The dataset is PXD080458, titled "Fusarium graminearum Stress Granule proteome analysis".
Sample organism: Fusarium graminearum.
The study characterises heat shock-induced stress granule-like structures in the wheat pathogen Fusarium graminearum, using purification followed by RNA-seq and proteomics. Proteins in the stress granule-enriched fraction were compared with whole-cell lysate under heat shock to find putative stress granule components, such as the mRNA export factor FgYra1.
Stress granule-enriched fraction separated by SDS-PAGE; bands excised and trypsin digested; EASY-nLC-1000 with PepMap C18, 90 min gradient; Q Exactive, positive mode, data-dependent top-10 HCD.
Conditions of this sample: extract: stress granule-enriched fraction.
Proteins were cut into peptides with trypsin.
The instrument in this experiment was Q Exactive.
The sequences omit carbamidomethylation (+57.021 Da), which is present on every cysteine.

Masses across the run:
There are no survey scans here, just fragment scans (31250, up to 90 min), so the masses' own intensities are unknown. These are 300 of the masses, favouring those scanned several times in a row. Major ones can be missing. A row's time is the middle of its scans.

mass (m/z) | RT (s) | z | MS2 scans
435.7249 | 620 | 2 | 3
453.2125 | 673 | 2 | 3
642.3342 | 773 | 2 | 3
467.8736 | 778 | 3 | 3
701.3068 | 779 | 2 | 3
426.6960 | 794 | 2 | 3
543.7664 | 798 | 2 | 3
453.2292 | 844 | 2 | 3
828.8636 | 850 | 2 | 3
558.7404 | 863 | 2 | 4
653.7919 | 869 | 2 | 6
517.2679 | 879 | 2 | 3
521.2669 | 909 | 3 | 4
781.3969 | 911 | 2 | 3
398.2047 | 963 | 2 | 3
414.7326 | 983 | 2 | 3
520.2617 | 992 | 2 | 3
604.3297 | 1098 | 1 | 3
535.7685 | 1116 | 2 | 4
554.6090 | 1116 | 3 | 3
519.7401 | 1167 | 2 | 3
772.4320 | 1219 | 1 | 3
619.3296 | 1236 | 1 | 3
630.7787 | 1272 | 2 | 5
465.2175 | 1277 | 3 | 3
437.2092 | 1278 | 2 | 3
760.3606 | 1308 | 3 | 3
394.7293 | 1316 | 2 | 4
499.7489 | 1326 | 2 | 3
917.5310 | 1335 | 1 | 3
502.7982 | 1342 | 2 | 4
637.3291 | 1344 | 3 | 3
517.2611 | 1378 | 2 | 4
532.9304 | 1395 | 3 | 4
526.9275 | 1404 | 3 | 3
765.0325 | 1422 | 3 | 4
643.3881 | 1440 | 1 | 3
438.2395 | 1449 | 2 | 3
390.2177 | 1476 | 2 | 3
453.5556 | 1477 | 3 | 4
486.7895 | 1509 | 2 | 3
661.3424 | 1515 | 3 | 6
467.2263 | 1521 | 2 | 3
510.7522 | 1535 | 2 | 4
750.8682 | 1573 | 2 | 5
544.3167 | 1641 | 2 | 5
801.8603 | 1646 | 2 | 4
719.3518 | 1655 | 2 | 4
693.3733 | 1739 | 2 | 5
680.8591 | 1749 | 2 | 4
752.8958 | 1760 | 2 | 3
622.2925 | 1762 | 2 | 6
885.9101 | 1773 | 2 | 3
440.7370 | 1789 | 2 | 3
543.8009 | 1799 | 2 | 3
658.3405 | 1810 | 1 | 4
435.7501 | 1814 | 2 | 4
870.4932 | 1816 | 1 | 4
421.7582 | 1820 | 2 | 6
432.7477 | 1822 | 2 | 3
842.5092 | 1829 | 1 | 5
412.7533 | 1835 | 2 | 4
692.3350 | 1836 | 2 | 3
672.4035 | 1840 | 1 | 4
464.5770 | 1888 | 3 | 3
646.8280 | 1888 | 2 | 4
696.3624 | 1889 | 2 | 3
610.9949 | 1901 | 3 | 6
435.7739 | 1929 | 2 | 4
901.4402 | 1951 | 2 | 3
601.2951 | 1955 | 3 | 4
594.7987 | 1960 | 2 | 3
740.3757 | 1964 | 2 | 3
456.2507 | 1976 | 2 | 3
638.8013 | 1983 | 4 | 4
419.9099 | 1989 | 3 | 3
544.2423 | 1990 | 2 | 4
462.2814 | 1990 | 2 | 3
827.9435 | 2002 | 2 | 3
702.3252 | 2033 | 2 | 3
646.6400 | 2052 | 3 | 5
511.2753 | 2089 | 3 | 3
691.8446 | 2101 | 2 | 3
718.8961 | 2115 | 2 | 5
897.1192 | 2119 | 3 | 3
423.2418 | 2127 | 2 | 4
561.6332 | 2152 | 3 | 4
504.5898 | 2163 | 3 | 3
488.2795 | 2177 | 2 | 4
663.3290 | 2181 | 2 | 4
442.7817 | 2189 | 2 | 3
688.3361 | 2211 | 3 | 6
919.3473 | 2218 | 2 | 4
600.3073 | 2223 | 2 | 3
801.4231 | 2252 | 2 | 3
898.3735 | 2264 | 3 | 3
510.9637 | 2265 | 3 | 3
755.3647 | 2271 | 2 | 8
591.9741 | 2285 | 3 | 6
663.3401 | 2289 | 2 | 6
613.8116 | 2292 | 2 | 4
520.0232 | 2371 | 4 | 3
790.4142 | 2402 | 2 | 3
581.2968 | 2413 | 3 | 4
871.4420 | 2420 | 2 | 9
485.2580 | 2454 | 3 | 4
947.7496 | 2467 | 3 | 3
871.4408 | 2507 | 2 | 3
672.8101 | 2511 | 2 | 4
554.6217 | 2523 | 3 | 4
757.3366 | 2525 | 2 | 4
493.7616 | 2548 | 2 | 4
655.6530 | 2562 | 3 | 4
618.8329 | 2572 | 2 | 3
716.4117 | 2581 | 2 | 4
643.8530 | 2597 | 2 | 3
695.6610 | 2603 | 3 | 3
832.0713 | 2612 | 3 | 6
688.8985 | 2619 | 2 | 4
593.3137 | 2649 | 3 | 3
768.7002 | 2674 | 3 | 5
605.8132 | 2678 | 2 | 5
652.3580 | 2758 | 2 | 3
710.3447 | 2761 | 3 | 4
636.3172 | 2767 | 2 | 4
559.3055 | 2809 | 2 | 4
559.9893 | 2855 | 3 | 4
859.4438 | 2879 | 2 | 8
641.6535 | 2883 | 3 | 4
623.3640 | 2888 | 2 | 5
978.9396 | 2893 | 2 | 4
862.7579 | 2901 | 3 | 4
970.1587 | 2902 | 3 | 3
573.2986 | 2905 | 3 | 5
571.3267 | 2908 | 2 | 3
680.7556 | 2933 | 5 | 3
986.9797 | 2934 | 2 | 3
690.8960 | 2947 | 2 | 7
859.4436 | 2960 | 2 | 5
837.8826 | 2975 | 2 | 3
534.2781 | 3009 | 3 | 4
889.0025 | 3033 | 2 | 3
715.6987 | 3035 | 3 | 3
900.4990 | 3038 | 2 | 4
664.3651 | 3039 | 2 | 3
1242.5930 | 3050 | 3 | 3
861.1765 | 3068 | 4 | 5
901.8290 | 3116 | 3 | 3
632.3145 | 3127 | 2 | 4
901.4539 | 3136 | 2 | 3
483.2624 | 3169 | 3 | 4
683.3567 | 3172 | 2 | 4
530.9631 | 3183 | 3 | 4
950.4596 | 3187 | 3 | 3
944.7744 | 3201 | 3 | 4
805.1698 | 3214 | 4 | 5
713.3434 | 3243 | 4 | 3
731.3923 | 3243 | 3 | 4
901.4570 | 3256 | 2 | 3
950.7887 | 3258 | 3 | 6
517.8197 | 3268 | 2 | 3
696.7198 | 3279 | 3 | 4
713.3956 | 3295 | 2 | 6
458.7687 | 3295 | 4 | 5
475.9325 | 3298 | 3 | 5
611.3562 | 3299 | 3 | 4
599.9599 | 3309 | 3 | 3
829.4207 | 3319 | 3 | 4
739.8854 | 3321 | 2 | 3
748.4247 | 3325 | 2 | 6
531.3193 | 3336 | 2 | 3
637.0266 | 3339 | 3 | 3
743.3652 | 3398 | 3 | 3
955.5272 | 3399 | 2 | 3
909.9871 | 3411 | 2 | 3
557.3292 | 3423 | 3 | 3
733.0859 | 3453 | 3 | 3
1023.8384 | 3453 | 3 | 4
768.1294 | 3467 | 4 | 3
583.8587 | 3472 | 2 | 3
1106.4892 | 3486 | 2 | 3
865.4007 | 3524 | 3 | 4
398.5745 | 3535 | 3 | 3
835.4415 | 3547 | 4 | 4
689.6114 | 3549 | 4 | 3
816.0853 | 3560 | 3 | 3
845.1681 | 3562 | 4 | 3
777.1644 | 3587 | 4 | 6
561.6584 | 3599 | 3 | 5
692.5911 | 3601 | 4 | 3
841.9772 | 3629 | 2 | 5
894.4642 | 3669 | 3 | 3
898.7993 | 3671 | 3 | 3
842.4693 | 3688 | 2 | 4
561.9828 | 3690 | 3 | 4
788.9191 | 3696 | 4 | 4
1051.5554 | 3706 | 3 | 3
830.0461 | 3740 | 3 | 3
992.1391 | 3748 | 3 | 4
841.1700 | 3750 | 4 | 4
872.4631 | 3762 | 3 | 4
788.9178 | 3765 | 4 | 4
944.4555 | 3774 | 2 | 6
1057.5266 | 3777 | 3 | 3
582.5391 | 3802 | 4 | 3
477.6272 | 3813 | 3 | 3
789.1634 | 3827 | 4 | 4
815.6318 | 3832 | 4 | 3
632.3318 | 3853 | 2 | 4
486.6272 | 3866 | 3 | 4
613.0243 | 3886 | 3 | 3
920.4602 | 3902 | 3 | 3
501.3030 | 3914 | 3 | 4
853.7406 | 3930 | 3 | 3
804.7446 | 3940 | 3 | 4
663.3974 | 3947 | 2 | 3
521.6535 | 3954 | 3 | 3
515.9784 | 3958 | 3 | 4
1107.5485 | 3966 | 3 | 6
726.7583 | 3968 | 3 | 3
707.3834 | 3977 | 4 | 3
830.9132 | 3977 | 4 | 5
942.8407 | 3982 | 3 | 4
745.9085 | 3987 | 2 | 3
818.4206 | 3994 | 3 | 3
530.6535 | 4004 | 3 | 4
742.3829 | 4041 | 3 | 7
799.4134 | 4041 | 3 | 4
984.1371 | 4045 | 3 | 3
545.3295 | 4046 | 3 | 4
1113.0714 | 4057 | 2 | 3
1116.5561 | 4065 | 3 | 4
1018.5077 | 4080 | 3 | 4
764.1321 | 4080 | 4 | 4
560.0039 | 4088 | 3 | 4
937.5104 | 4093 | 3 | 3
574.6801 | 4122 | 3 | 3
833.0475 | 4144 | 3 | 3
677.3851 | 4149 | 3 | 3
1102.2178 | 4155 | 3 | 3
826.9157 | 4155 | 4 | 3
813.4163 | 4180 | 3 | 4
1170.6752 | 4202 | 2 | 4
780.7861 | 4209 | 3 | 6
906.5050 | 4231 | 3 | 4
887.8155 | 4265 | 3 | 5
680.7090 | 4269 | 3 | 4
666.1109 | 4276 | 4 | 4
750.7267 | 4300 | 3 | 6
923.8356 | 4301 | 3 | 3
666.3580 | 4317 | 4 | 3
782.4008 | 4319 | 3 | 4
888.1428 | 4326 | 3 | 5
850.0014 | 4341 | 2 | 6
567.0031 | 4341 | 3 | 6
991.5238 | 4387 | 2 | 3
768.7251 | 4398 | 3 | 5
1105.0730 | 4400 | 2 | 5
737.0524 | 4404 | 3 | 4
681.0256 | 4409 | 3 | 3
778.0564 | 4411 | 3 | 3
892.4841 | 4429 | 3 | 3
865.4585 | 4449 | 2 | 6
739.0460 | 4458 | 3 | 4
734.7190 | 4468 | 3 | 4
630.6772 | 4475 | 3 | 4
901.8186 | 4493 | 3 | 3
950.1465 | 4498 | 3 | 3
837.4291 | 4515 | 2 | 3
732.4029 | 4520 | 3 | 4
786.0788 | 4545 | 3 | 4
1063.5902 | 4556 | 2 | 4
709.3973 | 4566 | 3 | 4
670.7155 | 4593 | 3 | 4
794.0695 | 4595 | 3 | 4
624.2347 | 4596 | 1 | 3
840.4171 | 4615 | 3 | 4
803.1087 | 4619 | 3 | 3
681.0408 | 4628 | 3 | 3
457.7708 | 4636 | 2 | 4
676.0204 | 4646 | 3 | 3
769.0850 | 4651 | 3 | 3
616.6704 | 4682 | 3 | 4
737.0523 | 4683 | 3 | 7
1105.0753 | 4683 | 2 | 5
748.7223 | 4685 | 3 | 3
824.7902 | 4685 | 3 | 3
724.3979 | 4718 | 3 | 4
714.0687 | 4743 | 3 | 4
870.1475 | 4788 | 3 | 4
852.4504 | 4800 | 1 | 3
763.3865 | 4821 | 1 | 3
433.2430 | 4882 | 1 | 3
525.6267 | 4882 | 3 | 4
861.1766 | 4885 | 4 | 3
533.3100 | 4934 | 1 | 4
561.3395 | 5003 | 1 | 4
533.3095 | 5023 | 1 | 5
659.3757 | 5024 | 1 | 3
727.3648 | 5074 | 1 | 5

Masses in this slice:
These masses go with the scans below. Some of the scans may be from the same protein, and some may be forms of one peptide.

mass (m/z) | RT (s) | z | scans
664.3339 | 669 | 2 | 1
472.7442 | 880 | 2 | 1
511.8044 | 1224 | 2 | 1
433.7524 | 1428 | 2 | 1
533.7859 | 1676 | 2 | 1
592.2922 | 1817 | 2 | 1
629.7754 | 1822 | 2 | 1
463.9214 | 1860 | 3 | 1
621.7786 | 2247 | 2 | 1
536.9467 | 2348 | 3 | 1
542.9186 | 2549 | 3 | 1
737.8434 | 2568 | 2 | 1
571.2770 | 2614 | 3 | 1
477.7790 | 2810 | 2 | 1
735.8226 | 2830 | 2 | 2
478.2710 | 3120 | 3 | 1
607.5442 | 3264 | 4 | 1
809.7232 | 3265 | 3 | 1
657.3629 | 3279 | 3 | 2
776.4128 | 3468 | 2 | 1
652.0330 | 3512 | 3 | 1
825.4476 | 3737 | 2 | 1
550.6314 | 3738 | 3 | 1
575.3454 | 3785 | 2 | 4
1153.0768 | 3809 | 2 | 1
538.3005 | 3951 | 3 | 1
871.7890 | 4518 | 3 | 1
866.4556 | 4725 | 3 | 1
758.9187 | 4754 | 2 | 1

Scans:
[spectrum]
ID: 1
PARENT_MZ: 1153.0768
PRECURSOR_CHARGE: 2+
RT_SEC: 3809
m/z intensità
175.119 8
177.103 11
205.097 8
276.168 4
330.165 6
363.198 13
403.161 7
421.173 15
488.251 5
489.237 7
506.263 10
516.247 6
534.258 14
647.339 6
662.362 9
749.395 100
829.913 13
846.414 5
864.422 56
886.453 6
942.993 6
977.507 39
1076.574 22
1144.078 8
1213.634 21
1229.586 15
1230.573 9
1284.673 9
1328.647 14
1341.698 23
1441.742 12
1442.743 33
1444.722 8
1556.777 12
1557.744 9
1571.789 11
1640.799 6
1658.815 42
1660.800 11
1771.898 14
Leading candidate: no peptide assigned

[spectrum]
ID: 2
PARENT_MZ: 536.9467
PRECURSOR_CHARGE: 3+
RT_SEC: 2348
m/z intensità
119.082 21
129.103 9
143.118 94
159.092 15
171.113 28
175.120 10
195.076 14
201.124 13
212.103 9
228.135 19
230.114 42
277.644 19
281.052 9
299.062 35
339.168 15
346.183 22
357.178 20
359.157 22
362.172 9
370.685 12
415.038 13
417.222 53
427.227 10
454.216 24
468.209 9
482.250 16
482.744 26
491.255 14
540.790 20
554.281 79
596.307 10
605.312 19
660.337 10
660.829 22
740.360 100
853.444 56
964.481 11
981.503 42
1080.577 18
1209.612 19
Leading candidate: GITQEVQIWHAGNR 0.99
From: VHS domain-containing protein (FUG_LOCUS356343, A0A2H3FU20, Gibberella zeae)
Ion assignments: 175.120 -> y1, 346.183 -> y3, 417.222 -> y4, 554.281 -> y5, 277.644 -> y5²⁺, 740.360 -> y6, 370.685 -> y6²⁺, 853.444 -> y7, 427.227 -> y7²⁺, 981.503 -> y8, 491.255 -> y8²⁺, 1080.577 -> y9, 540.790 -> y9²⁺, 1209.612 -> y10, 605.312 -> y10²⁺, 171.113 -> b2, 362.172 -> y6-NH3²⁺, 964.481 -> y8-NH3, 482.744 -> y8-NH3²⁺, 596.307 -> y10-H2O²⁺, 660.337 -> y11-H2O²⁺, 143.118 -> a2, 212.103 -> int(TQ-H2O), 228.135 -> int(VQ), 230.114 -> int(TQ), 339.168 -> int(QEV-H2O), 357.178 -> int(QEV), 359.157 -> int(TQE), 159.092 -> imm W

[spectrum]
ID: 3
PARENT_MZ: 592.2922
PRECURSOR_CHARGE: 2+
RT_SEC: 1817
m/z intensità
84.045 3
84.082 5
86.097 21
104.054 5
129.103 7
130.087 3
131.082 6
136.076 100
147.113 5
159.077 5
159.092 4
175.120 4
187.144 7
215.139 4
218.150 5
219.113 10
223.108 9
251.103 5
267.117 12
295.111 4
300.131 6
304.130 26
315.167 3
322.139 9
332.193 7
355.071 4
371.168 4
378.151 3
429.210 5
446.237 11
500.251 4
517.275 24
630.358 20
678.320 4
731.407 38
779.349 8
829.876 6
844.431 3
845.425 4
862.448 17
Leading candidate: ASYMTLANNAK 0.99
From: Capsule polysaccharide biosynthesis protein (FUG_LOCUS35089, A0A4U9EI17, Gibberella zeae)
Ion assignments: 147.113 -> y1, 218.150 -> y2, 332.193 -> y3, 446.237 -> y4, 517.275 -> y5, 630.358 -> y6, 731.407 -> y7, 862.448 -> y8, 159.077 -> b2, 322.139 -> b3, 129.103 -> y1-H2O, 130.087 -> y1-NH3, 315.167 -> y3-NH3, 429.210 -> y4-NH3, 500.251 -> y5-NH3, 844.431 -> y8-H2O, 845.425 -> y8-NH3, 304.130 -> b3-H2O, 131.082 -> a2, 187.144 -> int(TL-CO), 215.139 -> int(TL), 223.108 -> int(SY-CO), 251.103 -> int(SY), 267.117 -> int(YM-CO), 295.111 -> int(YM), 300.131 -> int(ANN), 371.168 -> int(ANNA), 84.082 -> imm K-NH3, 86.097 -> imm L/I, 104.054 -> imm M, 136.076 -> imm Y

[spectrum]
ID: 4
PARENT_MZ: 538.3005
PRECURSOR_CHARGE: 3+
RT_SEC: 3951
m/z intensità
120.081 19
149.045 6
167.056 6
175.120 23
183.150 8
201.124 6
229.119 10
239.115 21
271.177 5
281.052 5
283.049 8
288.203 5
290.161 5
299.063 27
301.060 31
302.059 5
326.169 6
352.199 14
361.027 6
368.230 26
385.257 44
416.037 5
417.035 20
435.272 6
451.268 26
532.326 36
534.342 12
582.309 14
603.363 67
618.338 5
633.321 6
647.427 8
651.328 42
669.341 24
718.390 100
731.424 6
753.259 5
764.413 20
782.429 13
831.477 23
Leading candidate: HTIVMSLIDAFPLR 0.99
From: Serine/threonine-protein kinase RIO2 (FUG_LOCUS350210, A0A4U9ELV0, Gibberella zeae)
Ion assignments: 175.120 -> y1, 288.203 -> y2, 385.257 -> y3, 532.326 -> y4, 603.363 -> y5, 718.390 -> y6, 831.477 -> y7, 239.115 -> b2, 352.199 -> b3, 451.268 -> b4, 582.309 -> b5, 669.341 -> b6, 782.429 -> b7, 271.177 -> y2-NH3, 368.230 -> y3-NH3, 651.328 -> b6-H2O, 326.169 -> b6-H2O²⁺, 764.413 -> b7-H2O, 201.124 -> int(SL), 229.119 -> int(ID), 120.081 -> imm F

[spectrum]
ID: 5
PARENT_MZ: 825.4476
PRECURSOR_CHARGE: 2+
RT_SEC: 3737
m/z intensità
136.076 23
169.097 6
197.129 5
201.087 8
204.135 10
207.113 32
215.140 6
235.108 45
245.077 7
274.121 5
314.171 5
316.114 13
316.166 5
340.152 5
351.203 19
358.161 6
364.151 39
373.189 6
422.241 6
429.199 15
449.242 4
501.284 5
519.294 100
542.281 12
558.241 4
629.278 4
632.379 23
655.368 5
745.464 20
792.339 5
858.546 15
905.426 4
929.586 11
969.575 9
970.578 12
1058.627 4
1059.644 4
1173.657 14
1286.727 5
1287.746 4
Leading candidate: YAEIDEAILLPAFGK 0.90
From: Levodione reductase (FUG_LOCUS331711, A0A2H3HNZ4, Gibberella zeae)
Ion assignments: 204.135 -> y2, 351.203 -> y3, 422.241 -> y4, 519.294 -> y5, 632.379 -> y6, 745.464 -> y7, 858.546 -> y8, 929.586 -> y9, 1058.627 -> y10, 1173.657 -> y11, 235.108 -> b2, 364.151 -> b3, 792.339 -> b7, 905.426 -> b8, 207.113 -> a2, 169.097 -> int(PA), 201.087 -> int(AE), 245.077 -> int(DE), 314.171 -> int(AEI), 316.114 -> int(DEA), 316.166 -> int(PAF), 340.152 -> int(EID-H2O), 358.161 -> int(EID), 373.189 -> int(PAFG), 429.199 -> int(AEID), 136.076 -> imm Y

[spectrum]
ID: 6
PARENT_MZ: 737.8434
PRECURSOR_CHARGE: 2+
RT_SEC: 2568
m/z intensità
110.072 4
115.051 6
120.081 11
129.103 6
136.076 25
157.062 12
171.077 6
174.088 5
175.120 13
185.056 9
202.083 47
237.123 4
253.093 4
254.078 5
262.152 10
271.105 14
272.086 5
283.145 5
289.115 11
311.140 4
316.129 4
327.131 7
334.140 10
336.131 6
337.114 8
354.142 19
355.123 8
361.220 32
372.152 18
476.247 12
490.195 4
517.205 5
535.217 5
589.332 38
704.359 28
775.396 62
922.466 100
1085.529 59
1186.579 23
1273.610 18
Leading candidate: SNSTYFADLDVSR 0.99
From: Capsule polysaccharide biosynthesis protein (FUG_LOCUS35089, A0A4U9EI17, Gibberella zeae)
Ion assignments: 175.120 -> y1, 262.152 -> y2, 361.220 -> y3, 476.247 -> y4, 589.332 -> y5, 704.359 -> y6, 775.396 -> y7, 922.466 -> y8, 1085.529 -> y9, 1186.579 -> y10, 1273.610 -> y11, 202.083 -> b2, 289.115 -> b3, 185.056 -> b2-NH3, 271.105 -> b3-H2O, 272.086 -> b3-NH3, 372.152 -> b4-H2O, 535.217 -> b5-H2O, 174.088 -> a2, 283.145 -> int(YF-CO), 311.140 -> int(YF), 334.140 -> int(FAD), 120.081 -> imm F, 136.076 -> imm Y

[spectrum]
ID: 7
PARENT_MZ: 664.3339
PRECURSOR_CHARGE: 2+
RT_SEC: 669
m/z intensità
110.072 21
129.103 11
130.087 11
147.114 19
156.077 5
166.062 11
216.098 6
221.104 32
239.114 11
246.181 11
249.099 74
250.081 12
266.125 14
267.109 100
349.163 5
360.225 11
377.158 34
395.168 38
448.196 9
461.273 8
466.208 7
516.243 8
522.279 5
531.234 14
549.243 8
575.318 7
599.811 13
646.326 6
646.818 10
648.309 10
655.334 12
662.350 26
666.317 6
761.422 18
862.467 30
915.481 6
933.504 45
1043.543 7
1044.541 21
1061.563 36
Leading candidate: EHQATVSNTNVK 0.99
From: VHS domain-containing protein (FUG_LOCUS356343, A0A2H3FU20, Gibberella zeae)
Ion assignments: 147.114 -> y1, 246.181 -> y2, 360.225 -> y3, 461.273 -> y4, 575.318 -> y5, 662.350 -> y6, 761.422 -> y7, 862.467 -> y8, 933.504 -> y9, 1061.563 -> y10, 599.811 -> y11²⁺, 267.109 -> b2, 395.168 -> b3, 466.208 -> b4, 666.317 -> b6, 129.103 -> y1-H2O, 130.087 -> y1-NH3, 1043.543 -> y10-H2O, 1044.541 -> y10-NH3, 522.279 -> y10-H2O²⁺, 249.099 -> b2-H2O, 377.158 -> b3-H2O, 448.196 -> b4-H2O, 549.243 -> b5-H2O, 648.309 -> b6-H2O, 239.114 -> a2, 655.334 -> precursor-H2O²⁺, 216.098 -> int(NT), 266.125 -> int(HQ), 110.072 -> imm H

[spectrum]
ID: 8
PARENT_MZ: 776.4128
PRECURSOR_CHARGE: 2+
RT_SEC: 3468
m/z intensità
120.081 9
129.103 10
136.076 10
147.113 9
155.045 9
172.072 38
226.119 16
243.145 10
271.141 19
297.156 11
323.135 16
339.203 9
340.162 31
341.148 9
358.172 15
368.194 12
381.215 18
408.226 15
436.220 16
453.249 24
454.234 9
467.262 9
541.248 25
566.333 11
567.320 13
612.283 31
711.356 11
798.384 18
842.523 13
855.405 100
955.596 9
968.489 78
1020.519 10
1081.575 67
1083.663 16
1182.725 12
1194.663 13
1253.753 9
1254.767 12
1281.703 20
Leading candidate: GNVSIILGSVACSFK 0.99
From: Capsule polysaccharide biosynthesis protein (FUG_LOCUS35089, A0A4U9EI17, Gibberella zeae)
Ion assignments: 147.113 -> y1, 381.215 -> y3, 541.248 -> y4, 612.283 -> y5, 711.356 -> y6, 798.384 -> y7, 855.405 -> y8, 968.489 -> y9, 1081.575 -> y10, 1194.663 -> y11, 1281.703 -> y12, 172.072 -> b2, 271.141 -> b3, 358.172 -> b4, 129.103 -> y1-H2O, 155.045 -> b2-NH3, 340.162 -> b4-H2O, 341.148 -> b4-NH3, 453.249 -> b5-H2O, 454.234 -> b5-NH3, 566.333 -> b6-H2O, 567.320 -> b6-NH3, 243.145 -> a3, 120.081 -> imm F

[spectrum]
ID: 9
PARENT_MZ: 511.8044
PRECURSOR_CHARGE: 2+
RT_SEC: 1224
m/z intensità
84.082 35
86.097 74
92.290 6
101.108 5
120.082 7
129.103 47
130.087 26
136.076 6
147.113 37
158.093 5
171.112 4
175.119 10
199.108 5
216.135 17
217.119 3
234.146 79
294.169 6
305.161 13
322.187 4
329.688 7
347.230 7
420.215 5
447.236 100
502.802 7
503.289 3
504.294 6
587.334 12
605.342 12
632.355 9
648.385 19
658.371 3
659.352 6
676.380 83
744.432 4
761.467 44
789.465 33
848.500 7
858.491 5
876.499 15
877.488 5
Leading candidate: RIYATAISK 0.99
From: Capsule polysaccharide biosynthesis protein (FUG_LOCUS35089, A0A4U9EI17, Gibberella zeae)
Ion assignments: 147.113 -> y1, 234.146 -> y2, 347.230 -> y3, 504.294 -> b4, 605.342 -> b5, 676.380 -> b6, 789.465 -> b7, 876.499 -> b8, 129.103 -> y1-H2O, 130.087 -> y1-NH3, 216.135 -> y2-H2O, 217.119 -> y2-NH3, 587.334 -> b5-H2O, 294.169 -> b5-H2O²⁺, 658.371 -> b6-H2O, 659.352 -> b6-NH3, 329.688 -> b6-H2O²⁺, 858.491 -> b8-H2O, 648.385 -> a6, 761.467 -> a7, 848.500 -> a8, 502.802 -> precursor-H2O²⁺, 503.289 -> precursor-NH3²⁺, 84.082 -> imm K-NH3, 86.097 -> imm L/I, 101.108 -> imm K, 136.076 -> imm Y

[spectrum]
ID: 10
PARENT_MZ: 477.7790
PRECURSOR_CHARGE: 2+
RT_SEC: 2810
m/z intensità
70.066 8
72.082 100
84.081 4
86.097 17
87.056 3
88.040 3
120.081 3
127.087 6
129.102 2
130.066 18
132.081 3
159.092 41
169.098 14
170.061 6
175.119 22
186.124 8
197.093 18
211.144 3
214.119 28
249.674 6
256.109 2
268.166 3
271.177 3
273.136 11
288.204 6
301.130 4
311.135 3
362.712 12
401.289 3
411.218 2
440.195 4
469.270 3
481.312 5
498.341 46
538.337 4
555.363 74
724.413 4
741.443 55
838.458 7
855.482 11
Leading candidate: VNWGPLIR 0.99
From: Capsule polysaccharide biosynthesis protein (FUG_LOCUS35089, A0A4U9EI17, Gibberella zeae)
Ion assignments: 175.119 -> y1, 288.204 -> y2, 401.289 -> y3, 498.341 -> y4, 249.674 -> y4²⁺, 555.363 -> y5, 741.443 -> y6, 855.482 -> y7, 214.119 -> b2, 271.177 -> y2-NH3, 481.312 -> y4-NH3, 538.337 -> y5-NH3, 724.413 -> y6-NH3, 362.712 -> y6-NH3²⁺, 838.458 -> y7-NH3, 197.093 -> b2-NH3, 440.195 -> b4-NH3, 186.124 -> a2, 469.270 -> precursor-NH3²⁺, 211.144 -> int(PL), 268.166 -> int(GPL), 273.136 -> int(NW-CO), 301.130 -> int(NW), 70.066 -> imm P, 72.082 -> imm V, 86.097 -> imm L/I, 87.056 -> imm N, 159.092 -> imm W

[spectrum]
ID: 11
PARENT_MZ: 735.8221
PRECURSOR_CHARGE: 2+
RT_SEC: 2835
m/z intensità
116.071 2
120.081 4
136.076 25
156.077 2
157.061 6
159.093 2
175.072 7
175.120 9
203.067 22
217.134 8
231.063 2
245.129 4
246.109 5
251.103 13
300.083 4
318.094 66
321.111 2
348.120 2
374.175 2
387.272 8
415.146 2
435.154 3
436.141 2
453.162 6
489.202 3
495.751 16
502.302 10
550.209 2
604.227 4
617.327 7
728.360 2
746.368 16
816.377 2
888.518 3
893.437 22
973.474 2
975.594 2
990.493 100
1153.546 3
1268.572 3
Leading candidate: SDDYPFEDDVLR 0.99
From: Levodione reductase (FUG_LOCUS331711, A0A2H3HNZ4, Gibberella zeae)
Ion assignments: 175.120 -> y1, 387.272 -> y3, 502.302 -> y4, 617.327 -> y5, 746.368 -> y6, 893.437 -> y7, 990.493 -> y8, 495.751 -> y8²⁺, 1153.546 -> y9, 1268.572 -> y10, 203.067 -> b2, 318.094 -> b3, 728.360 -> y6-H2O, 973.474 -> y8-NH3, 300.083 -> b3-H2O, 175.072 -> a2, 217.134 -> int(PF-CO), 231.063 -> int(DD), 245.129 -> int(PF), 374.175 -> int(PFE), 489.202 -> int(PFED), 604.227 -> int(PFEDD), 120.081 -> imm F, 136.076 -> imm Y

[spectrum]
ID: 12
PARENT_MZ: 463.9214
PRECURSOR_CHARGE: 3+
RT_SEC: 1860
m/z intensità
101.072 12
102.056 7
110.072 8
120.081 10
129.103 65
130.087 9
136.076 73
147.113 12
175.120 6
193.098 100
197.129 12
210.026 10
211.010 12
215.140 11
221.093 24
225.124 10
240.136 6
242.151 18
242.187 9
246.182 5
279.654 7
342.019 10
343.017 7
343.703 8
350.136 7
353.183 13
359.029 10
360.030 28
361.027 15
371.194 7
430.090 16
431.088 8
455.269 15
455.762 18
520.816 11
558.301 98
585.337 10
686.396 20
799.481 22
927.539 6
Leading candidate: GYELQLKPQTGR 0.99
From: VHS domain-containing protein (FUG_LOCUS356343, A0A2H3FU20, Gibberella zeae)
Ion assignments: 175.120 -> y1, 558.301 -> y5, 279.654 -> y5²⁺, 686.396 -> y6, 343.703 -> y6²⁺, 799.481 -> y7, 927.539 -> y8, 520.816 -> y9²⁺, 585.337 -> y10²⁺, 221.093 -> b2, 350.136 -> b3, 455.269 -> y8-H2O²⁺, 455.762 -> y8-NH3²⁺, 193.098 -> a2, 242.151 -> int(LQ), 242.187 -> int(LK), 353.183 -> int(ELQ-H2O), 371.194 -> int(ELQ), 101.072 -> imm Q, 102.056 -> imm E, 136.076 -> imm Y

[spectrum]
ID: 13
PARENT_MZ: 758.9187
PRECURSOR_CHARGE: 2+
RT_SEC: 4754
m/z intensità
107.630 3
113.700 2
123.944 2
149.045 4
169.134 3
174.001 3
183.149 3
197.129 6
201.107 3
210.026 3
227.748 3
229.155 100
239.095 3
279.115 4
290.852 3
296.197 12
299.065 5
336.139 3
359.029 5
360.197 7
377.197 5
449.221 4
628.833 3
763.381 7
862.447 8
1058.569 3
Leading candidate: MFGLSQVVPVVMPL 0.99
From: Capsule polysaccharide biosynthesis protein (FUG_LOCUS35089, A0A4U9EI17, Gibberella zeae)
Ion assignments: 229.155 -> y2, 360.197 -> y3, 279.115 -> b2, 336.139 -> b3, 449.221 -> b4, 763.381 -> b7, 862.447 -> b8, 1058.569 -> b10, 169.134 -> int(VP-CO), 197.129 -> int(VP), 296.197 -> int(VVP)

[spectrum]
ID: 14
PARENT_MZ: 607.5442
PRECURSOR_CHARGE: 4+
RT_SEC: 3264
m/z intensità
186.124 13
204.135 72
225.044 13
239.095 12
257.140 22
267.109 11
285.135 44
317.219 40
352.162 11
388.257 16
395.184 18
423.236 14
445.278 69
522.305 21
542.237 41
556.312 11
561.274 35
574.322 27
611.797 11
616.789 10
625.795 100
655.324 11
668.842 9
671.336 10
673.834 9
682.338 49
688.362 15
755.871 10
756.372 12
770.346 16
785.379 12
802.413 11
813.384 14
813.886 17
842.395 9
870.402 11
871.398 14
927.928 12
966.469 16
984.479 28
Leading candidate: HFQELDTLHELFDGGNEGALGK 0.99
From: Capsule polysaccharide biosynthesis protein (FUG_LOCUS35089, A0A4U9EI17, Gibberella zeae)
Ion assignments: 204.135 -> y2, 317.219 -> y3, 388.257 -> y4, 445.278 -> y5, 574.322 -> y6, 688.362 -> y7, 802.413 -> y9, 285.135 -> b2, 542.237 -> b4, 655.324 -> b5, 770.346 -> b6, 871.398 -> b7, 984.479 -> b8, 561.274 -> b9²⁺, 625.795 -> b10²⁺, 682.338 -> b11²⁺, 755.871 -> b12²⁺, 813.384 -> b13²⁺, 870.402 -> b15²⁺, 186.124 -> y2-H2O, 556.312 -> y6-H2O, 671.336 -> y7-NH3, 785.379 -> y9-NH3, 395.184 -> b3-H2O, 966.469 -> b8-H2O, 616.789 -> b10-H2O²⁺, 257.140 -> a2, 267.109 -> int(HE), 756.372 -> b12²⁺ M+1, 813.886 -> b13²⁺ M+1

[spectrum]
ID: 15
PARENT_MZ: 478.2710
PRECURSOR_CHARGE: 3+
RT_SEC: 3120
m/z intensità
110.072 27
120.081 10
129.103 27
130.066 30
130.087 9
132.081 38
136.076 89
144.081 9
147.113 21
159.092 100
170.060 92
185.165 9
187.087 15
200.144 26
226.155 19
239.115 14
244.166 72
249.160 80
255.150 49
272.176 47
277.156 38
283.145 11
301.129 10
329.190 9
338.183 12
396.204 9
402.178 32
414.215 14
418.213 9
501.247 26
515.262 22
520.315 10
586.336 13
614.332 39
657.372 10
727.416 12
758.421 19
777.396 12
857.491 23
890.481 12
Leading candidate: WLYIVTHYIPK 0.99
From: Capsule polysaccharide biosynthesis protein (FUG_LOCUS35089, A0A4U9EI17, Gibberella zeae)
Ion assignments: 147.113 -> y1, 244.166 -> y2, 520.315 -> y4, 657.372 -> y5, 329.190 -> y5²⁺, 758.421 -> y6, 857.491 -> y7, 129.103 -> y1-H2O, 130.087 -> y1-NH3, 226.155 -> y2-H2O, 272.176 -> a2, 338.183 -> int(VTH), 402.178 -> int(THY), 414.215 -> int(HYI), 501.247 -> int(VTHY), 515.262 -> int(THYI), 110.072 -> imm H, 136.076 -> imm Y, 159.092 -> imm W

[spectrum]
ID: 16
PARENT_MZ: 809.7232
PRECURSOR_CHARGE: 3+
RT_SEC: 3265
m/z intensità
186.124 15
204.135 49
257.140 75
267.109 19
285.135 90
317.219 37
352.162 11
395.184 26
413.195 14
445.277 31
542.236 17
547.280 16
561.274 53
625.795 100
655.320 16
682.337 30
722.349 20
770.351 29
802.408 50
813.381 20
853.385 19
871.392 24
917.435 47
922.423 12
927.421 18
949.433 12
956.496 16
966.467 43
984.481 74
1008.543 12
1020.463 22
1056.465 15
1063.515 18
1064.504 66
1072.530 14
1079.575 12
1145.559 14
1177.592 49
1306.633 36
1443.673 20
The same neutral mass as scan 14, at another charge and at about the same time. Recurring here: scan 14's b9²⁺, b10²⁺, b11²⁺, b13²⁺, y2, y3, y5 and y9.
Leading candidate: HFQELDTLHELFDGGNEGALGK 0.99
From: Capsule polysaccharide biosynthesis protein (FUG_LOCUS35089, A0A4U9EI17, Gibberella zeae)
Ion assignments: 204.135 -> y2, 317.219 -> y3, 445.277 -> y5, 802.408 -> y9, 917.435 -> y10, 1064.504 -> y11, 1177.592 -> y12, 1306.633 -> y13, 722.349 -> y14²⁺, 1145.559 -> y21²⁺, 285.135 -> b2, 413.195 -> b3, 542.236 -> b4, 655.320 -> b5, 770.351 -> b6, 871.392 -> b7, 984.481 -> b8, 561.274 -> b9²⁺, 625.795 -> b10²⁺, 682.337 -> b11²⁺, 813.381 -> b13²⁺, 927.421 -> b16²⁺, 1020.463 -> b18²⁺, 186.124 -> y2-H2O, 1063.515 -> y20-NH3²⁺, 395.184 -> b3-H2O, 853.385 -> b7-H2O, 966.467 -> b8-H2O, 257.140 -> a2, 267.109 -> int(HE)

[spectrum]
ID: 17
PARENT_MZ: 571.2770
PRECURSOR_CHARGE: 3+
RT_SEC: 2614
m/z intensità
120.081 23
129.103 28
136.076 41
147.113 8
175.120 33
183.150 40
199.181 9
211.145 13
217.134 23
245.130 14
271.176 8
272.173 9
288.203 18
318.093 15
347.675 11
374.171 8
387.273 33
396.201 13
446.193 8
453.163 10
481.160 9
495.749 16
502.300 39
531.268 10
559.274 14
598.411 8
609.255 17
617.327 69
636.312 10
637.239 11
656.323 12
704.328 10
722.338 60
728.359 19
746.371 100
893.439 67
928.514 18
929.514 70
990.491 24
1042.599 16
Relative to scan 11, this peptide measures about 241.18 Da heavier. The peaks in common include that scan's y1, y3, y4, y5, y6, y7, y8 and y8²⁺. Moved by the same mass: that scan's b3 to 559.274 (b5 here).
Leading candidate: IKSDDYPFEDDVLR 0.99
From: Levodione reductase (FUG_LOCUS331711, A0A2H3HNZ4, Gibberella zeae)
Ion assignments: 175.120 -> y1, 288.203 -> y2, 387.273 -> y3, 502.300 -> y4, 617.327 -> y5, 746.371 -> y6, 893.439 -> y7, 990.491 -> y8, 495.749 -> y8²⁺, 559.274 -> b5, 722.338 -> b6, 271.176 -> y2-NH3, 728.359 -> y6-H2O, 704.328 -> b6-H2O, 217.134 -> int(PF-CO), 245.130 -> int(PF), 318.093 -> int(SDD), 374.171 -> int(PFE), 481.160 -> int(SDDY), 120.081 -> imm F, 136.076 -> imm Y

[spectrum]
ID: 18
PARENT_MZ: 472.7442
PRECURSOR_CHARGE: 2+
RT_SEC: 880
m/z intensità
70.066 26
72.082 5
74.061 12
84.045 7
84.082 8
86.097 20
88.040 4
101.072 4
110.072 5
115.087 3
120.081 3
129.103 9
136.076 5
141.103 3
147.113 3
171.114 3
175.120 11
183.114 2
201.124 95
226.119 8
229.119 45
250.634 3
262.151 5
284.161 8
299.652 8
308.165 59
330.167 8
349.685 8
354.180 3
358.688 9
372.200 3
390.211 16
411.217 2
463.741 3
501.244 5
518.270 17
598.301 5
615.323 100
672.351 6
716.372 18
Leading candidate: DLTPQQSR 0.99
From: VHS domain-containing protein (FUG_LOCUS356343, A0A2H3FU20, Gibberella zeae)
Ion assignments: 175.120 -> y1, 262.151 -> y2, 390.211 -> y3, 518.270 -> y4, 615.323 -> y5, 308.165 -> y5²⁺, 716.372 -> y6, 358.688 -> y6²⁺, 229.119 -> b2, 330.167 -> b3, 372.200 -> y3-H2O, 501.244 -> y4-NH3, 250.634 -> y4-H2O²⁺, 598.301 -> y5-NH3, 299.652 -> y5-NH3²⁺, 349.685 -> y6-H2O²⁺, 88.040 -> a1, 201.124 -> a2, 463.741 -> precursor-H2O²⁺, 226.119 -> int(PQ), 354.180 -> int(PQQ), 70.066 -> imm P, 74.061 -> imm T, 84.045 -> imm Q-NH3, 86.097 -> imm L/I, 101.072 -> imm Q

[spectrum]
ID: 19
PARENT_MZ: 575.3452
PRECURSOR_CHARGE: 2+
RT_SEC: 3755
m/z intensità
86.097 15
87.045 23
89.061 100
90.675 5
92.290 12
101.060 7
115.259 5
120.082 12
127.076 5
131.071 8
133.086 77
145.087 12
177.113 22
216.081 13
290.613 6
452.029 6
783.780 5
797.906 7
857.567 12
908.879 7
Leading candidate: unknown

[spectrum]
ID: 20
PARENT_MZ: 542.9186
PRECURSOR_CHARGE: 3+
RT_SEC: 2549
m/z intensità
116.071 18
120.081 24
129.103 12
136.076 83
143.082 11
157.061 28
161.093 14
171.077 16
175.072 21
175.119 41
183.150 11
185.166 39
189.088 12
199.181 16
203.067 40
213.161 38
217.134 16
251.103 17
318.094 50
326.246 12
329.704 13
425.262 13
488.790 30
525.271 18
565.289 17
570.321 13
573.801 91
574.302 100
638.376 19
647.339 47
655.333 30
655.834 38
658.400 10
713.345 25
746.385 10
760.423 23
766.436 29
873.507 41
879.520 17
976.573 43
Relative to scan 11, this peptide measures about 156.10 Da heavier. Shared peaks include that scan's b2, b3 and y1. Moved by the same mass, divided by the ion's charge: scan 11's y4 to 658.400 (y5 here), y8²⁺ to 573.801 (y9²⁺ here).
Leading candidate: SDDYPFEDDVLRR 0.99
From: Levodione reductase (FUG_LOCUS331711, A0A2H3HNZ4, Gibberella zeae)
Ion assignments: 175.119 -> y1, 658.400 -> y5, 329.704 -> y5²⁺, 525.271 -> y8²⁺, 573.801 -> y9²⁺, 655.333 -> y10²⁺, 203.067 -> b2, 318.094 -> b3, 565.289 -> y9-NH3²⁺, 175.072 -> a2, 120.081 -> imm F, 136.076 -> imm Y, 574.302 -> y9²⁺ M+1, 655.834 -> y10²⁺ M+1

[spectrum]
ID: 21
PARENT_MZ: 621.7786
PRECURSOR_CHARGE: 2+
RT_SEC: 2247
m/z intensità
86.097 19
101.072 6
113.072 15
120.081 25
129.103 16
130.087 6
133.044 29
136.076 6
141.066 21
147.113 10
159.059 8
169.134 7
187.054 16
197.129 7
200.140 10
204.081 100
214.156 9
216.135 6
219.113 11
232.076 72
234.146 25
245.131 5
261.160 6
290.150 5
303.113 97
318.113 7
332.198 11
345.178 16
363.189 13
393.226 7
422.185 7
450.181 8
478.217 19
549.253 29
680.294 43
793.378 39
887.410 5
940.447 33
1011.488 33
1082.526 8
Leading candidate: CAAFLMADESK 0.99
From: Levodione reductase (FUG_LOCUS331711, A0A2H3HNZ4, Gibberella zeae)
Ion assignments: 147.113 -> y1, 234.146 -> y2, 363.189 -> y3, 478.217 -> y4, 549.253 -> y5, 680.294 -> y6, 793.378 -> y7, 940.447 -> y8, 1011.488 -> y9, 1082.526 -> y10, 232.076 -> b2, 303.113 -> b3, 450.181 -> b4, 129.103 -> y1-H2O, 130.087 -> y1-NH3, 216.135 -> y2-H2O, 345.178 -> y3-H2O, 133.044 -> a1, 204.081 -> a2, 422.185 -> a4, 219.113 -> int(AF), 245.131 -> int(LM), 261.160 -> int(FL), 290.150 -> int(AAF), 318.113 -> int(MAD), 332.198 -> int(AFL), 86.097 -> imm L/I, 120.081 -> imm F

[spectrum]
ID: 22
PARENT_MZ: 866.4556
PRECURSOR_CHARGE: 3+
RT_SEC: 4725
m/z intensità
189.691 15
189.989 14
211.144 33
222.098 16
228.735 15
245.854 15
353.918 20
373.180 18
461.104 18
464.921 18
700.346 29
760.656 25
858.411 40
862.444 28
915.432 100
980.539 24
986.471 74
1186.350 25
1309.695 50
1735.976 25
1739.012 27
Leading candidate: MFGLSQVVPVVMPLIAGSAGYAAYR 0.90
From: Capsule polysaccharide biosynthesis protein (FUG_LOCUS35089, A0A4U9EI17, Gibberella zeae)
Ion assignments: 700.346 -> y6, 858.411 -> y8, 915.432 -> y9, 986.471 -> y10, 1309.695 -> y13, 862.444 -> b8, 211.144 -> int(PL)

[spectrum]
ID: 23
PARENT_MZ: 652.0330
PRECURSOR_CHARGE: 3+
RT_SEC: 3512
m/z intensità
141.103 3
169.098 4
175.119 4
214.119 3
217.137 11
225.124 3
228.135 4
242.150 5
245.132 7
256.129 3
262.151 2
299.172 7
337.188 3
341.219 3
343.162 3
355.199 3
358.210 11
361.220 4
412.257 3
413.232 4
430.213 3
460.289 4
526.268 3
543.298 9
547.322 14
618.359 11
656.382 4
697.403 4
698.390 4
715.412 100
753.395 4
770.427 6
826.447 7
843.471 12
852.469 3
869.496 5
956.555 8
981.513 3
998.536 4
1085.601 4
Leading candidate: MLLNAINVELQPASVVSR 0.99
From: Levodione reductase (FUG_LOCUS331711, A0A2H3HNZ4, Gibberella zeae)
Ion assignments: 175.119 -> y1, 262.151 -> y2, 361.220 -> y3, 460.289 -> y4, 547.322 -> y5, 618.359 -> y6, 715.412 -> y7, 843.471 -> y8, 956.555 -> y9, 1085.601 -> y10, 245.132 -> b2, 543.298 -> b5, 656.382 -> b6, 770.427 -> b7, 869.496 -> b8, 998.536 -> b9, 697.403 -> y7-H2O, 698.390 -> y7-NH3, 826.447 -> y8-NH3, 413.232 -> y8-H2O²⁺, 526.268 -> b5-NH3, 753.395 -> b7-NH3, 852.469 -> b8-NH3, 981.513 -> b9-NH3, 217.137 -> a2, 141.103 -> int(PA-CO), 169.098 -> int(PA), 214.119 -> int(NV), 228.135 -> int(LN), 242.150 -> int(LQ), 256.129 -> int(PAS), 299.172 -> int(LNA), 341.219 -> int(LLN), 343.162 -> int(NVE), 355.199 -> int(PASV), 412.257 -> int(LLNA)

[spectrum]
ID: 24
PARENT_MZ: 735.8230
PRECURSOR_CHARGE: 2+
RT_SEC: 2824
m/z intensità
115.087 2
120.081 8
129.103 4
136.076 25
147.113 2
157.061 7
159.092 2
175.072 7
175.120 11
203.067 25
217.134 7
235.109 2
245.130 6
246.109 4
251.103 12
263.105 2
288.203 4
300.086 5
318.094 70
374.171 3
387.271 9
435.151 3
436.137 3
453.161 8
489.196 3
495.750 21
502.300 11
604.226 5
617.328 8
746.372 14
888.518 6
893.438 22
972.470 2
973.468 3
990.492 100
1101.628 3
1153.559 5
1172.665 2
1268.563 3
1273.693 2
Same precursor as scan 11 and at about the same time. Recurring here: scan 11's y3, y4, y5, y6, y7, y8, y8²⁺ and y9.
Leading candidate: SDDYPFEDDVLR 0.99
From: Levodione reductase (FUG_LOCUS331711, A0A2H3HNZ4, Gibberella zeae)
Ion assignments: 175.120 -> y1, 288.203 -> y2, 387.271 -> y3, 502.300 -> y4, 617.328 -> y5, 746.372 -> y6, 893.438 -> y7, 990.492 -> y8, 495.750 -> y8²⁺, 1153.559 -> y9, 203.067 -> b2, 318.094 -> b3, 973.468 -> y8-NH3, 300.086 -> b3-H2O, 175.072 -> a2, 217.134 -> int(PF-CO), 245.130 -> int(PF), 374.171 -> int(PFE), 489.196 -> int(PFED), 604.226 -> int(PFEDD), 120.081 -> imm F, 136.076 -> imm Y

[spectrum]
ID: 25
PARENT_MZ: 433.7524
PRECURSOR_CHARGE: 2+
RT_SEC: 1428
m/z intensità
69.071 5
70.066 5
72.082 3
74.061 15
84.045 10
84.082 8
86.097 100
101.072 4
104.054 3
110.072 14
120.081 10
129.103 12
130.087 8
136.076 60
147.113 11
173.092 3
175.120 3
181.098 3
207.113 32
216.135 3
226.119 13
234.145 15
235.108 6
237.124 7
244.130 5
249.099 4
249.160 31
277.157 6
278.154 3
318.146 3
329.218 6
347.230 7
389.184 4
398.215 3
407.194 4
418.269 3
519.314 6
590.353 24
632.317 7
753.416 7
Against scan 9, the neutral mass is about 156.10 Da lighter. Shared peaks include that scan's y1, y2 and y3.
Leading candidate: IYATAISK 0.99
From: Capsule polysaccharide biosynthesis protein (FUG_LOCUS35089, A0A4U9EI17, Gibberella zeae)
Ion assignments: 147.113 -> y1, 234.145 -> y2, 347.230 -> y3, 418.269 -> y4, 519.314 -> y5, 590.353 -> y6, 753.416 -> y7, 277.157 -> b2, 129.103 -> y1-H2O, 130.087 -> y1-NH3, 216.135 -> y2-H2O, 329.218 -> y3-H2O, 249.160 -> a2, 173.092 -> int(AT), 207.113 -> int(YA-CO), 226.119 -> int(ATA-H2O), 235.108 -> int(YA), 244.130 -> int(ATA), 407.194 -> int(YATA), 74.061 -> imm T, 84.082 -> imm K-NH3, 86.097 -> imm L/I, 136.076 -> imm Y

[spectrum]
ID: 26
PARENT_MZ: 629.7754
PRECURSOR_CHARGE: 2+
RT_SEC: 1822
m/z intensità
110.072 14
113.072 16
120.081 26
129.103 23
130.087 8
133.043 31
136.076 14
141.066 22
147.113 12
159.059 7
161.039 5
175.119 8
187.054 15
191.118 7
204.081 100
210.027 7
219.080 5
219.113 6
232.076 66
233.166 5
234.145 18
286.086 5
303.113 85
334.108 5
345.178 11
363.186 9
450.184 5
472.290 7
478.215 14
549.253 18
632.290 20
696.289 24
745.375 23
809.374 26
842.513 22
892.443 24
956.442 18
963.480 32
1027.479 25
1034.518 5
Relative to scan 21, the neutral mass is about 15.99 Da heavier. Shared peaks include scan 21's b2, b3, b4, y1, y2, y3, y4 and y5. Shifted by that mass: that scan's y6 to 696.289, y7 to 809.374, y8 to 956.442, y9 to 1027.479.
Leading candidate: CAAFLM[Oxidation]ADESK 0.99
From: Levodione reductase (FUG_LOCUS331711, A0A2H3HNZ4, Gibberella zeae)
Ion assignments: 147.113 -> y1, 234.145 -> y2, 363.186 -> y3, 478.215 -> y4, 549.253 -> y5, 696.289 -> y6, 809.374 -> y7, 956.442 -> y8, 1027.479 -> y9, 232.076 -> b2, 303.113 -> b3, 450.184 -> b4, 129.103 -> y1-H2O, 130.087 -> y1-NH3, 345.178 -> y3-H2O, 632.290 -> y6-CH4SO, 745.375 -> y7-CH4SO, 892.443 -> y8-CH4SO, 963.480 -> y9-CH4SO, 1034.518 -> y10-CH4SO, 133.043 -> a1, 204.081 -> a2, 191.118 -> int(AF-CO), 219.080 -> int(M[Oxidation]A), 219.113 -> int(AF), 334.108 -> int(M[Oxidation]AD), 120.081 -> imm F

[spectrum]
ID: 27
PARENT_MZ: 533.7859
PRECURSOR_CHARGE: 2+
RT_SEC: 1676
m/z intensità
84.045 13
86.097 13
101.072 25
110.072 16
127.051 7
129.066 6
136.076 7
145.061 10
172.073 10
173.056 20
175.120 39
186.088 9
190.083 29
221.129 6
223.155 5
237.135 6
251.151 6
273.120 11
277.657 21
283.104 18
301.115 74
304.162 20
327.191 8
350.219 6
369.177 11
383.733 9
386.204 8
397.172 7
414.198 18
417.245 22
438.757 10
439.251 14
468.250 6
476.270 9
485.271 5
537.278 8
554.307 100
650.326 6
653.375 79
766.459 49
Leading candidate: N[Deamidated]GQLVHIER 0.99
From: Levodione reductase (FUG_LOCUS331711, A0A2H3HNZ4, Gibberella zeae)
Ion assignments: 175.120 -> y1, 304.162 -> y2, 417.245 -> y3, 554.307 -> y4, 277.657 -> y4²⁺, 653.375 -> y5, 327.191 -> y5²⁺, 766.459 -> y6, 383.733 -> y6²⁺, 476.270 -> y8²⁺, 173.056 -> b2, 301.115 -> b3, 414.198 -> b4, 650.326 -> b6, 537.278 -> y4-NH3, 438.757 -> y7-H2O²⁺, 439.251 -> y7-NH3²⁺, 283.104 -> b3-H2O, 397.172 -> b4-NH3, 145.061 -> a2, 273.120 -> a3, 386.204 -> a4, 186.088 -> int(GQ), 223.155 -> int(HI-CO), 237.135 -> int(VH), 251.151 -> int(HI), 350.219 -> int(LVH), 84.045 -> imm E-H2O, 86.097 -> imm L/I, 101.072 -> imm Q, 110.072 -> imm H

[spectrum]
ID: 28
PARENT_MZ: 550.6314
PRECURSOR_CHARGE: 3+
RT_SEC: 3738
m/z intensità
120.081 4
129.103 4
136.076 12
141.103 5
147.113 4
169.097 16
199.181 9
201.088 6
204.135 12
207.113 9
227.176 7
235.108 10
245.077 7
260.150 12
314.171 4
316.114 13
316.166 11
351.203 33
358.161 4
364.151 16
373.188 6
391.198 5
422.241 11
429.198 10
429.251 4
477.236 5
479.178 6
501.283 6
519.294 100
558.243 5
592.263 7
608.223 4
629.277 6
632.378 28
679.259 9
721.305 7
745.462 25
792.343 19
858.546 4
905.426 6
The same neutral mass as scan 5, in a different charge state and at about the same time. Recurring here: scan 5's b8, y2, y3, y4, y5, y6, y7 and y8.
Leading candidate: YAEIDEAILLPAFGK 0.99
From: Levodione reductase (FUG_LOCUS331711, A0A2H3HNZ4, Gibberella zeae)
Ion assignments: 147.113 -> y1, 204.135 -> y2, 351.203 -> y3, 422.241 -> y4, 519.294 -> y5, 260.150 -> y5²⁺, 632.378 -> y6, 745.462 -> y7, 858.546 -> y8, 235.108 -> b2, 364.151 -> b3, 477.236 -> b4, 592.263 -> b5, 721.305 -> b6, 792.343 -> b7, 905.426 -> b8, 129.103 -> y1-H2O, 207.113 -> a2, 141.103 -> int(PA-CO), 169.097 -> int(PA), 199.181 -> int(IL-CO), 201.088 -> int(AE), 227.176 -> int(IL), 245.077 -> int(DE), 314.171 -> int(AEI), 316.114 -> int(DEA), 316.166 -> int(PAF), 358.161 -> int(EID), 373.188 -> int(PAFG), 429.198 -> int(AEID), 429.251 -> int(LPAF), 120.081 -> imm F, 136.076 -> imm Y

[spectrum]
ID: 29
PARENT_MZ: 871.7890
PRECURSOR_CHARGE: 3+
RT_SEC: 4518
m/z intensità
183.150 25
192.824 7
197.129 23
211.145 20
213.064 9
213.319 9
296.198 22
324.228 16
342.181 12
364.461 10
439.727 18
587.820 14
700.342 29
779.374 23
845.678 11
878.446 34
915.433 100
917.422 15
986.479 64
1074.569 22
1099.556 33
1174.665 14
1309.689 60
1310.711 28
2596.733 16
Against scan 22, the neutral mass is about 16.00 Da heavier. Shared peaks include that scan's y6, y9, y10 and y13. Moved by the same mass: that scan's b8 to 878.446.
Leading candidate: M[Oxidation]FGLSQVVPVVMPLIAGSAGYAAYR 0.90
From: Capsule polysaccharide biosynthesis protein (FUG_LOCUS35089, A0A4U9EI17, Gibberella zeae)
Ion assignments: 700.342 -> y6, 915.433 -> y9, 986.479 -> y10, 1099.556 -> y11, 1309.689 -> y13, 779.374 -> b7, 878.446 -> b8, 1074.569 -> b10, 183.150 -> int(PL-CO), 197.129 -> int(VP), 211.145 -> int(PL), 296.198 -> int(VVP), 324.228 -> int(PLI)

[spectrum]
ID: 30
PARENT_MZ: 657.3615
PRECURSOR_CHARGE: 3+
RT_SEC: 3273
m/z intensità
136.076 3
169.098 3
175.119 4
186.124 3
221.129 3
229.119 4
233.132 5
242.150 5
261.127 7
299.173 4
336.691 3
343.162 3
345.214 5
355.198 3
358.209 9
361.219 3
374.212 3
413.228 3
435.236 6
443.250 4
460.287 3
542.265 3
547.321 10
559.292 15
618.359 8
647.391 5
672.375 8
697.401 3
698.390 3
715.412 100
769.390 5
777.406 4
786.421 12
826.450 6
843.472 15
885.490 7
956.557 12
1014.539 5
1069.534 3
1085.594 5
Against scan 23, the neutral mass is about 15.99 Da heavier. The peaks in common include that scan's y3, y4, y5, y6, y7, y8, y9 and y10. Moved by the same mass: that scan's b5 to 559.292, b6 to 672.375, b7 to 786.421, b8 to 885.490, b9 to 1014.539.
Leading candidate: M[Oxidation]LLNAINVELQPASVVSR 0.99
From: Levodione reductase (FUG_LOCUS331711, A0A2H3HNZ4, Gibberella zeae)
Ion assignments: 175.119 -> y1, 361.219 -> y3, 460.287 -> y4, 547.321 -> y5, 618.359 -> y6, 715.412 -> y7, 358.209 -> y7²⁺, 843.472 -> y8, 956.557 -> y9, 1085.594 -> y10, 261.127 -> b2, 374.212 -> b3, 559.292 -> b5, 672.375 -> b6, 786.421 -> b7, 885.490 -> b8, 1014.539 -> b9, 697.401 -> y7-H2O, 698.390 -> y7-NH3, 826.450 -> y8-NH3, 542.265 -> b5-NH3, 769.390 -> b7-NH3, 233.132 -> a2, 169.098 -> int(PA), 229.119 -> int(VE), 242.150 -> int(LQ), 299.173 -> int(LNA), 343.162 -> int(NVE), 355.198 -> int(PASV)

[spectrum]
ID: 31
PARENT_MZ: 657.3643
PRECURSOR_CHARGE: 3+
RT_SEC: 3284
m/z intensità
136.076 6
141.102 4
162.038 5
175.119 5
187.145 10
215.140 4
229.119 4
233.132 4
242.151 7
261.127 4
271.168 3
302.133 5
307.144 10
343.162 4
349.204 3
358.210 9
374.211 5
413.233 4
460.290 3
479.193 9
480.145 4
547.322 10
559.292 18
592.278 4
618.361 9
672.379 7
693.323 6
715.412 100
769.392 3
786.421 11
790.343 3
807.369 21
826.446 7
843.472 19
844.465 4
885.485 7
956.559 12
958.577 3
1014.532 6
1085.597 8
The same precursor as scan 30 and at about the same time. Shared peaks include that scan's y4, y5, y6, y7, y7²⁺, y8, y9 and y10.
Leading candidate: M[Oxidation]LLNAINVELQPASVVSR 0.99
From: Levodione reductase (FUG_LOCUS331711, A0A2H3HNZ4, Gibberella zeae)
Ion assignments: 175.119 -> y1, 460.290 -> y4, 547.322 -> y5, 618.361 -> y6, 715.412 -> y7, 358.210 -> y7²⁺, 843.472 -> y8, 956.559 -> y9, 1085.597 -> y10, 261.127 -> b2, 374.211 -> b3, 559.292 -> b5, 672.379 -> b6, 786.421 -> b7, 885.485 -> b8, 1014.532 -> b9, 349.204 -> y7-H2O²⁺, 826.446 -> y8-NH3, 413.233 -> y8-H2O²⁺, 769.392 -> b7-NH3, 233.132 -> a2, 229.119 -> int(VE), 242.151 -> int(LQ), 343.162 -> int(NVE)

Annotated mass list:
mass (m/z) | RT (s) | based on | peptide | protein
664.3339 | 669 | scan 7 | EHQATVSNTNVK | VHS domain-containing protein (A0A2H3FU20)
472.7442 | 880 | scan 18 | DLTPQQSR | VHS domain-containing protein (A0A2H3FU20)
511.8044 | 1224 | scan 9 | RIYATAISK | Capsule polysaccharide biosynthesis protein (A0A4U9EI17)
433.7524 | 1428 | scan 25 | IYATAISK | Capsule polysaccharide biosynthesis protein (A0A4U9EI17)
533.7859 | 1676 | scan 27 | N[Deamidated]GQLVHIER | Levodione reductase (A0A2H3HNZ4)
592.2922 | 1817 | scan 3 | ASYMTLANNAK | Capsule polysaccharide biosynthesis protein (A0A4U9EI17)
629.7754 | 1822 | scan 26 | CAAFLM[Oxidation]ADESK | Levodione reductase (A0A2H3HNZ4)
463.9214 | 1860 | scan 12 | GYELQLKPQTGR | VHS domain-containing protein (A0A2H3FU20)
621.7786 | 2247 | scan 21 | CAAFLMADESK | Levodione reductase (A0A2H3HNZ4)
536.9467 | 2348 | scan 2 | GITQEVQIWHAGNR | VHS domain-containing protein (A0A2H3FU20)
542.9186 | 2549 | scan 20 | SDDYPFEDDVLRR | Levodione reductase (A0A2H3HNZ4)
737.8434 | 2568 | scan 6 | SNSTYFADLDVSR | Capsule polysaccharide biosynthesis protein (A0A4U9EI17)
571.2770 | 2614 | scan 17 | IKSDDYPFEDDVLR | Levodione reductase (A0A2H3HNZ4)
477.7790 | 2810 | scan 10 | VNWGPLIR | Capsule polysaccharide biosynthesis protein (A0A4U9EI17)
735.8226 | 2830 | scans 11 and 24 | SDDYPFEDDVLR | Levodione reductase (A0A2H3HNZ4)
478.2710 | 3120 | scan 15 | WLYIVTHYIPK | Capsule polysaccharide biosynthesis protein (A0A4U9EI17)
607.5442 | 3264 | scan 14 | HFQELDTLHELFDGGNEGALGK | Capsule polysaccharide biosynthesis protein (A0A4U9EI17)
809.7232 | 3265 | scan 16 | HFQELDTLHELFDGGNEGALGK | Capsule polysaccharide biosynthesis protein (A0A4U9EI17)
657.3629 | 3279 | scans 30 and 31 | M[Oxidation]LLNAINVELQPASVVSR | Levodione reductase (A0A2H3HNZ4)
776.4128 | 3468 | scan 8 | GNVSIILGSVACSFK | Capsule polysaccharide biosynthesis protein (A0A4U9EI17)
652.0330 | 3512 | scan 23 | MLLNAINVELQPASVVSR | Levodione reductase (A0A2H3HNZ4)
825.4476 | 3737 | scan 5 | YAEIDEAILLPAFGK | Levodione reductase (A0A2H3HNZ4)
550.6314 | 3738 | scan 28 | YAEIDEAILLPAFGK | Levodione reductase (A0A2H3HNZ4)
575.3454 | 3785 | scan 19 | unassigned | -
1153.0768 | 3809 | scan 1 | unassigned | -
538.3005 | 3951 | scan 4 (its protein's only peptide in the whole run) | HTIVMSLIDAFPLR | Serine/threonine-protein kinase RIO2 (A0A4U9ELV0) (rests on one peptide)
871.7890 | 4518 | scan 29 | M[Oxidation]FGLSQVVPVVMPLIAGSAGYAAYR | Capsule polysaccharide biosynthesis protein (A0A4U9EI17)
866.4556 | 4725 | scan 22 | MFGLSQVVPVVMPLIAGSAGYAAYR | Capsule polysaccharide biosynthesis protein (A0A4U9EI17)
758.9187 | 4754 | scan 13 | MFGLSQVVPVVMPL | Capsule polysaccharide biosynthesis protein (A0A4U9EI17)

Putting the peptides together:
- Scans 2, 7, 12 and 18: 4 peptides of VHS domain-containing protein (FUG_LOCUS356343, A0A2H3FU20, Gibberella zeae). These scans cover residues 525-536 and 577-610 of its 644 residues.
- Scans 3, 6, 8, 9, 10, 13, 14, 15, 16, 22, 25 and 29: 10 peptides of Capsule polysaccharide biosynthesis protein (FUG_LOCUS35089, A0A4U9EI17, Gibberella zeae). These scans cover residues 8-40, 116-128, 138-148, 163-177, 199-209, 240-248 and 321-342 of its 345 residues.
- Scans 5, 11, 17, 20, 21, 23, 24, 26, 27, 28, 30 and 31: 7 peptides of Levodione reductase (FUG_LOCUS331711, A0A2H3HNZ4, Gibberella zeae). These scans cover residues 209-246 and 249-278 of its 283 residues.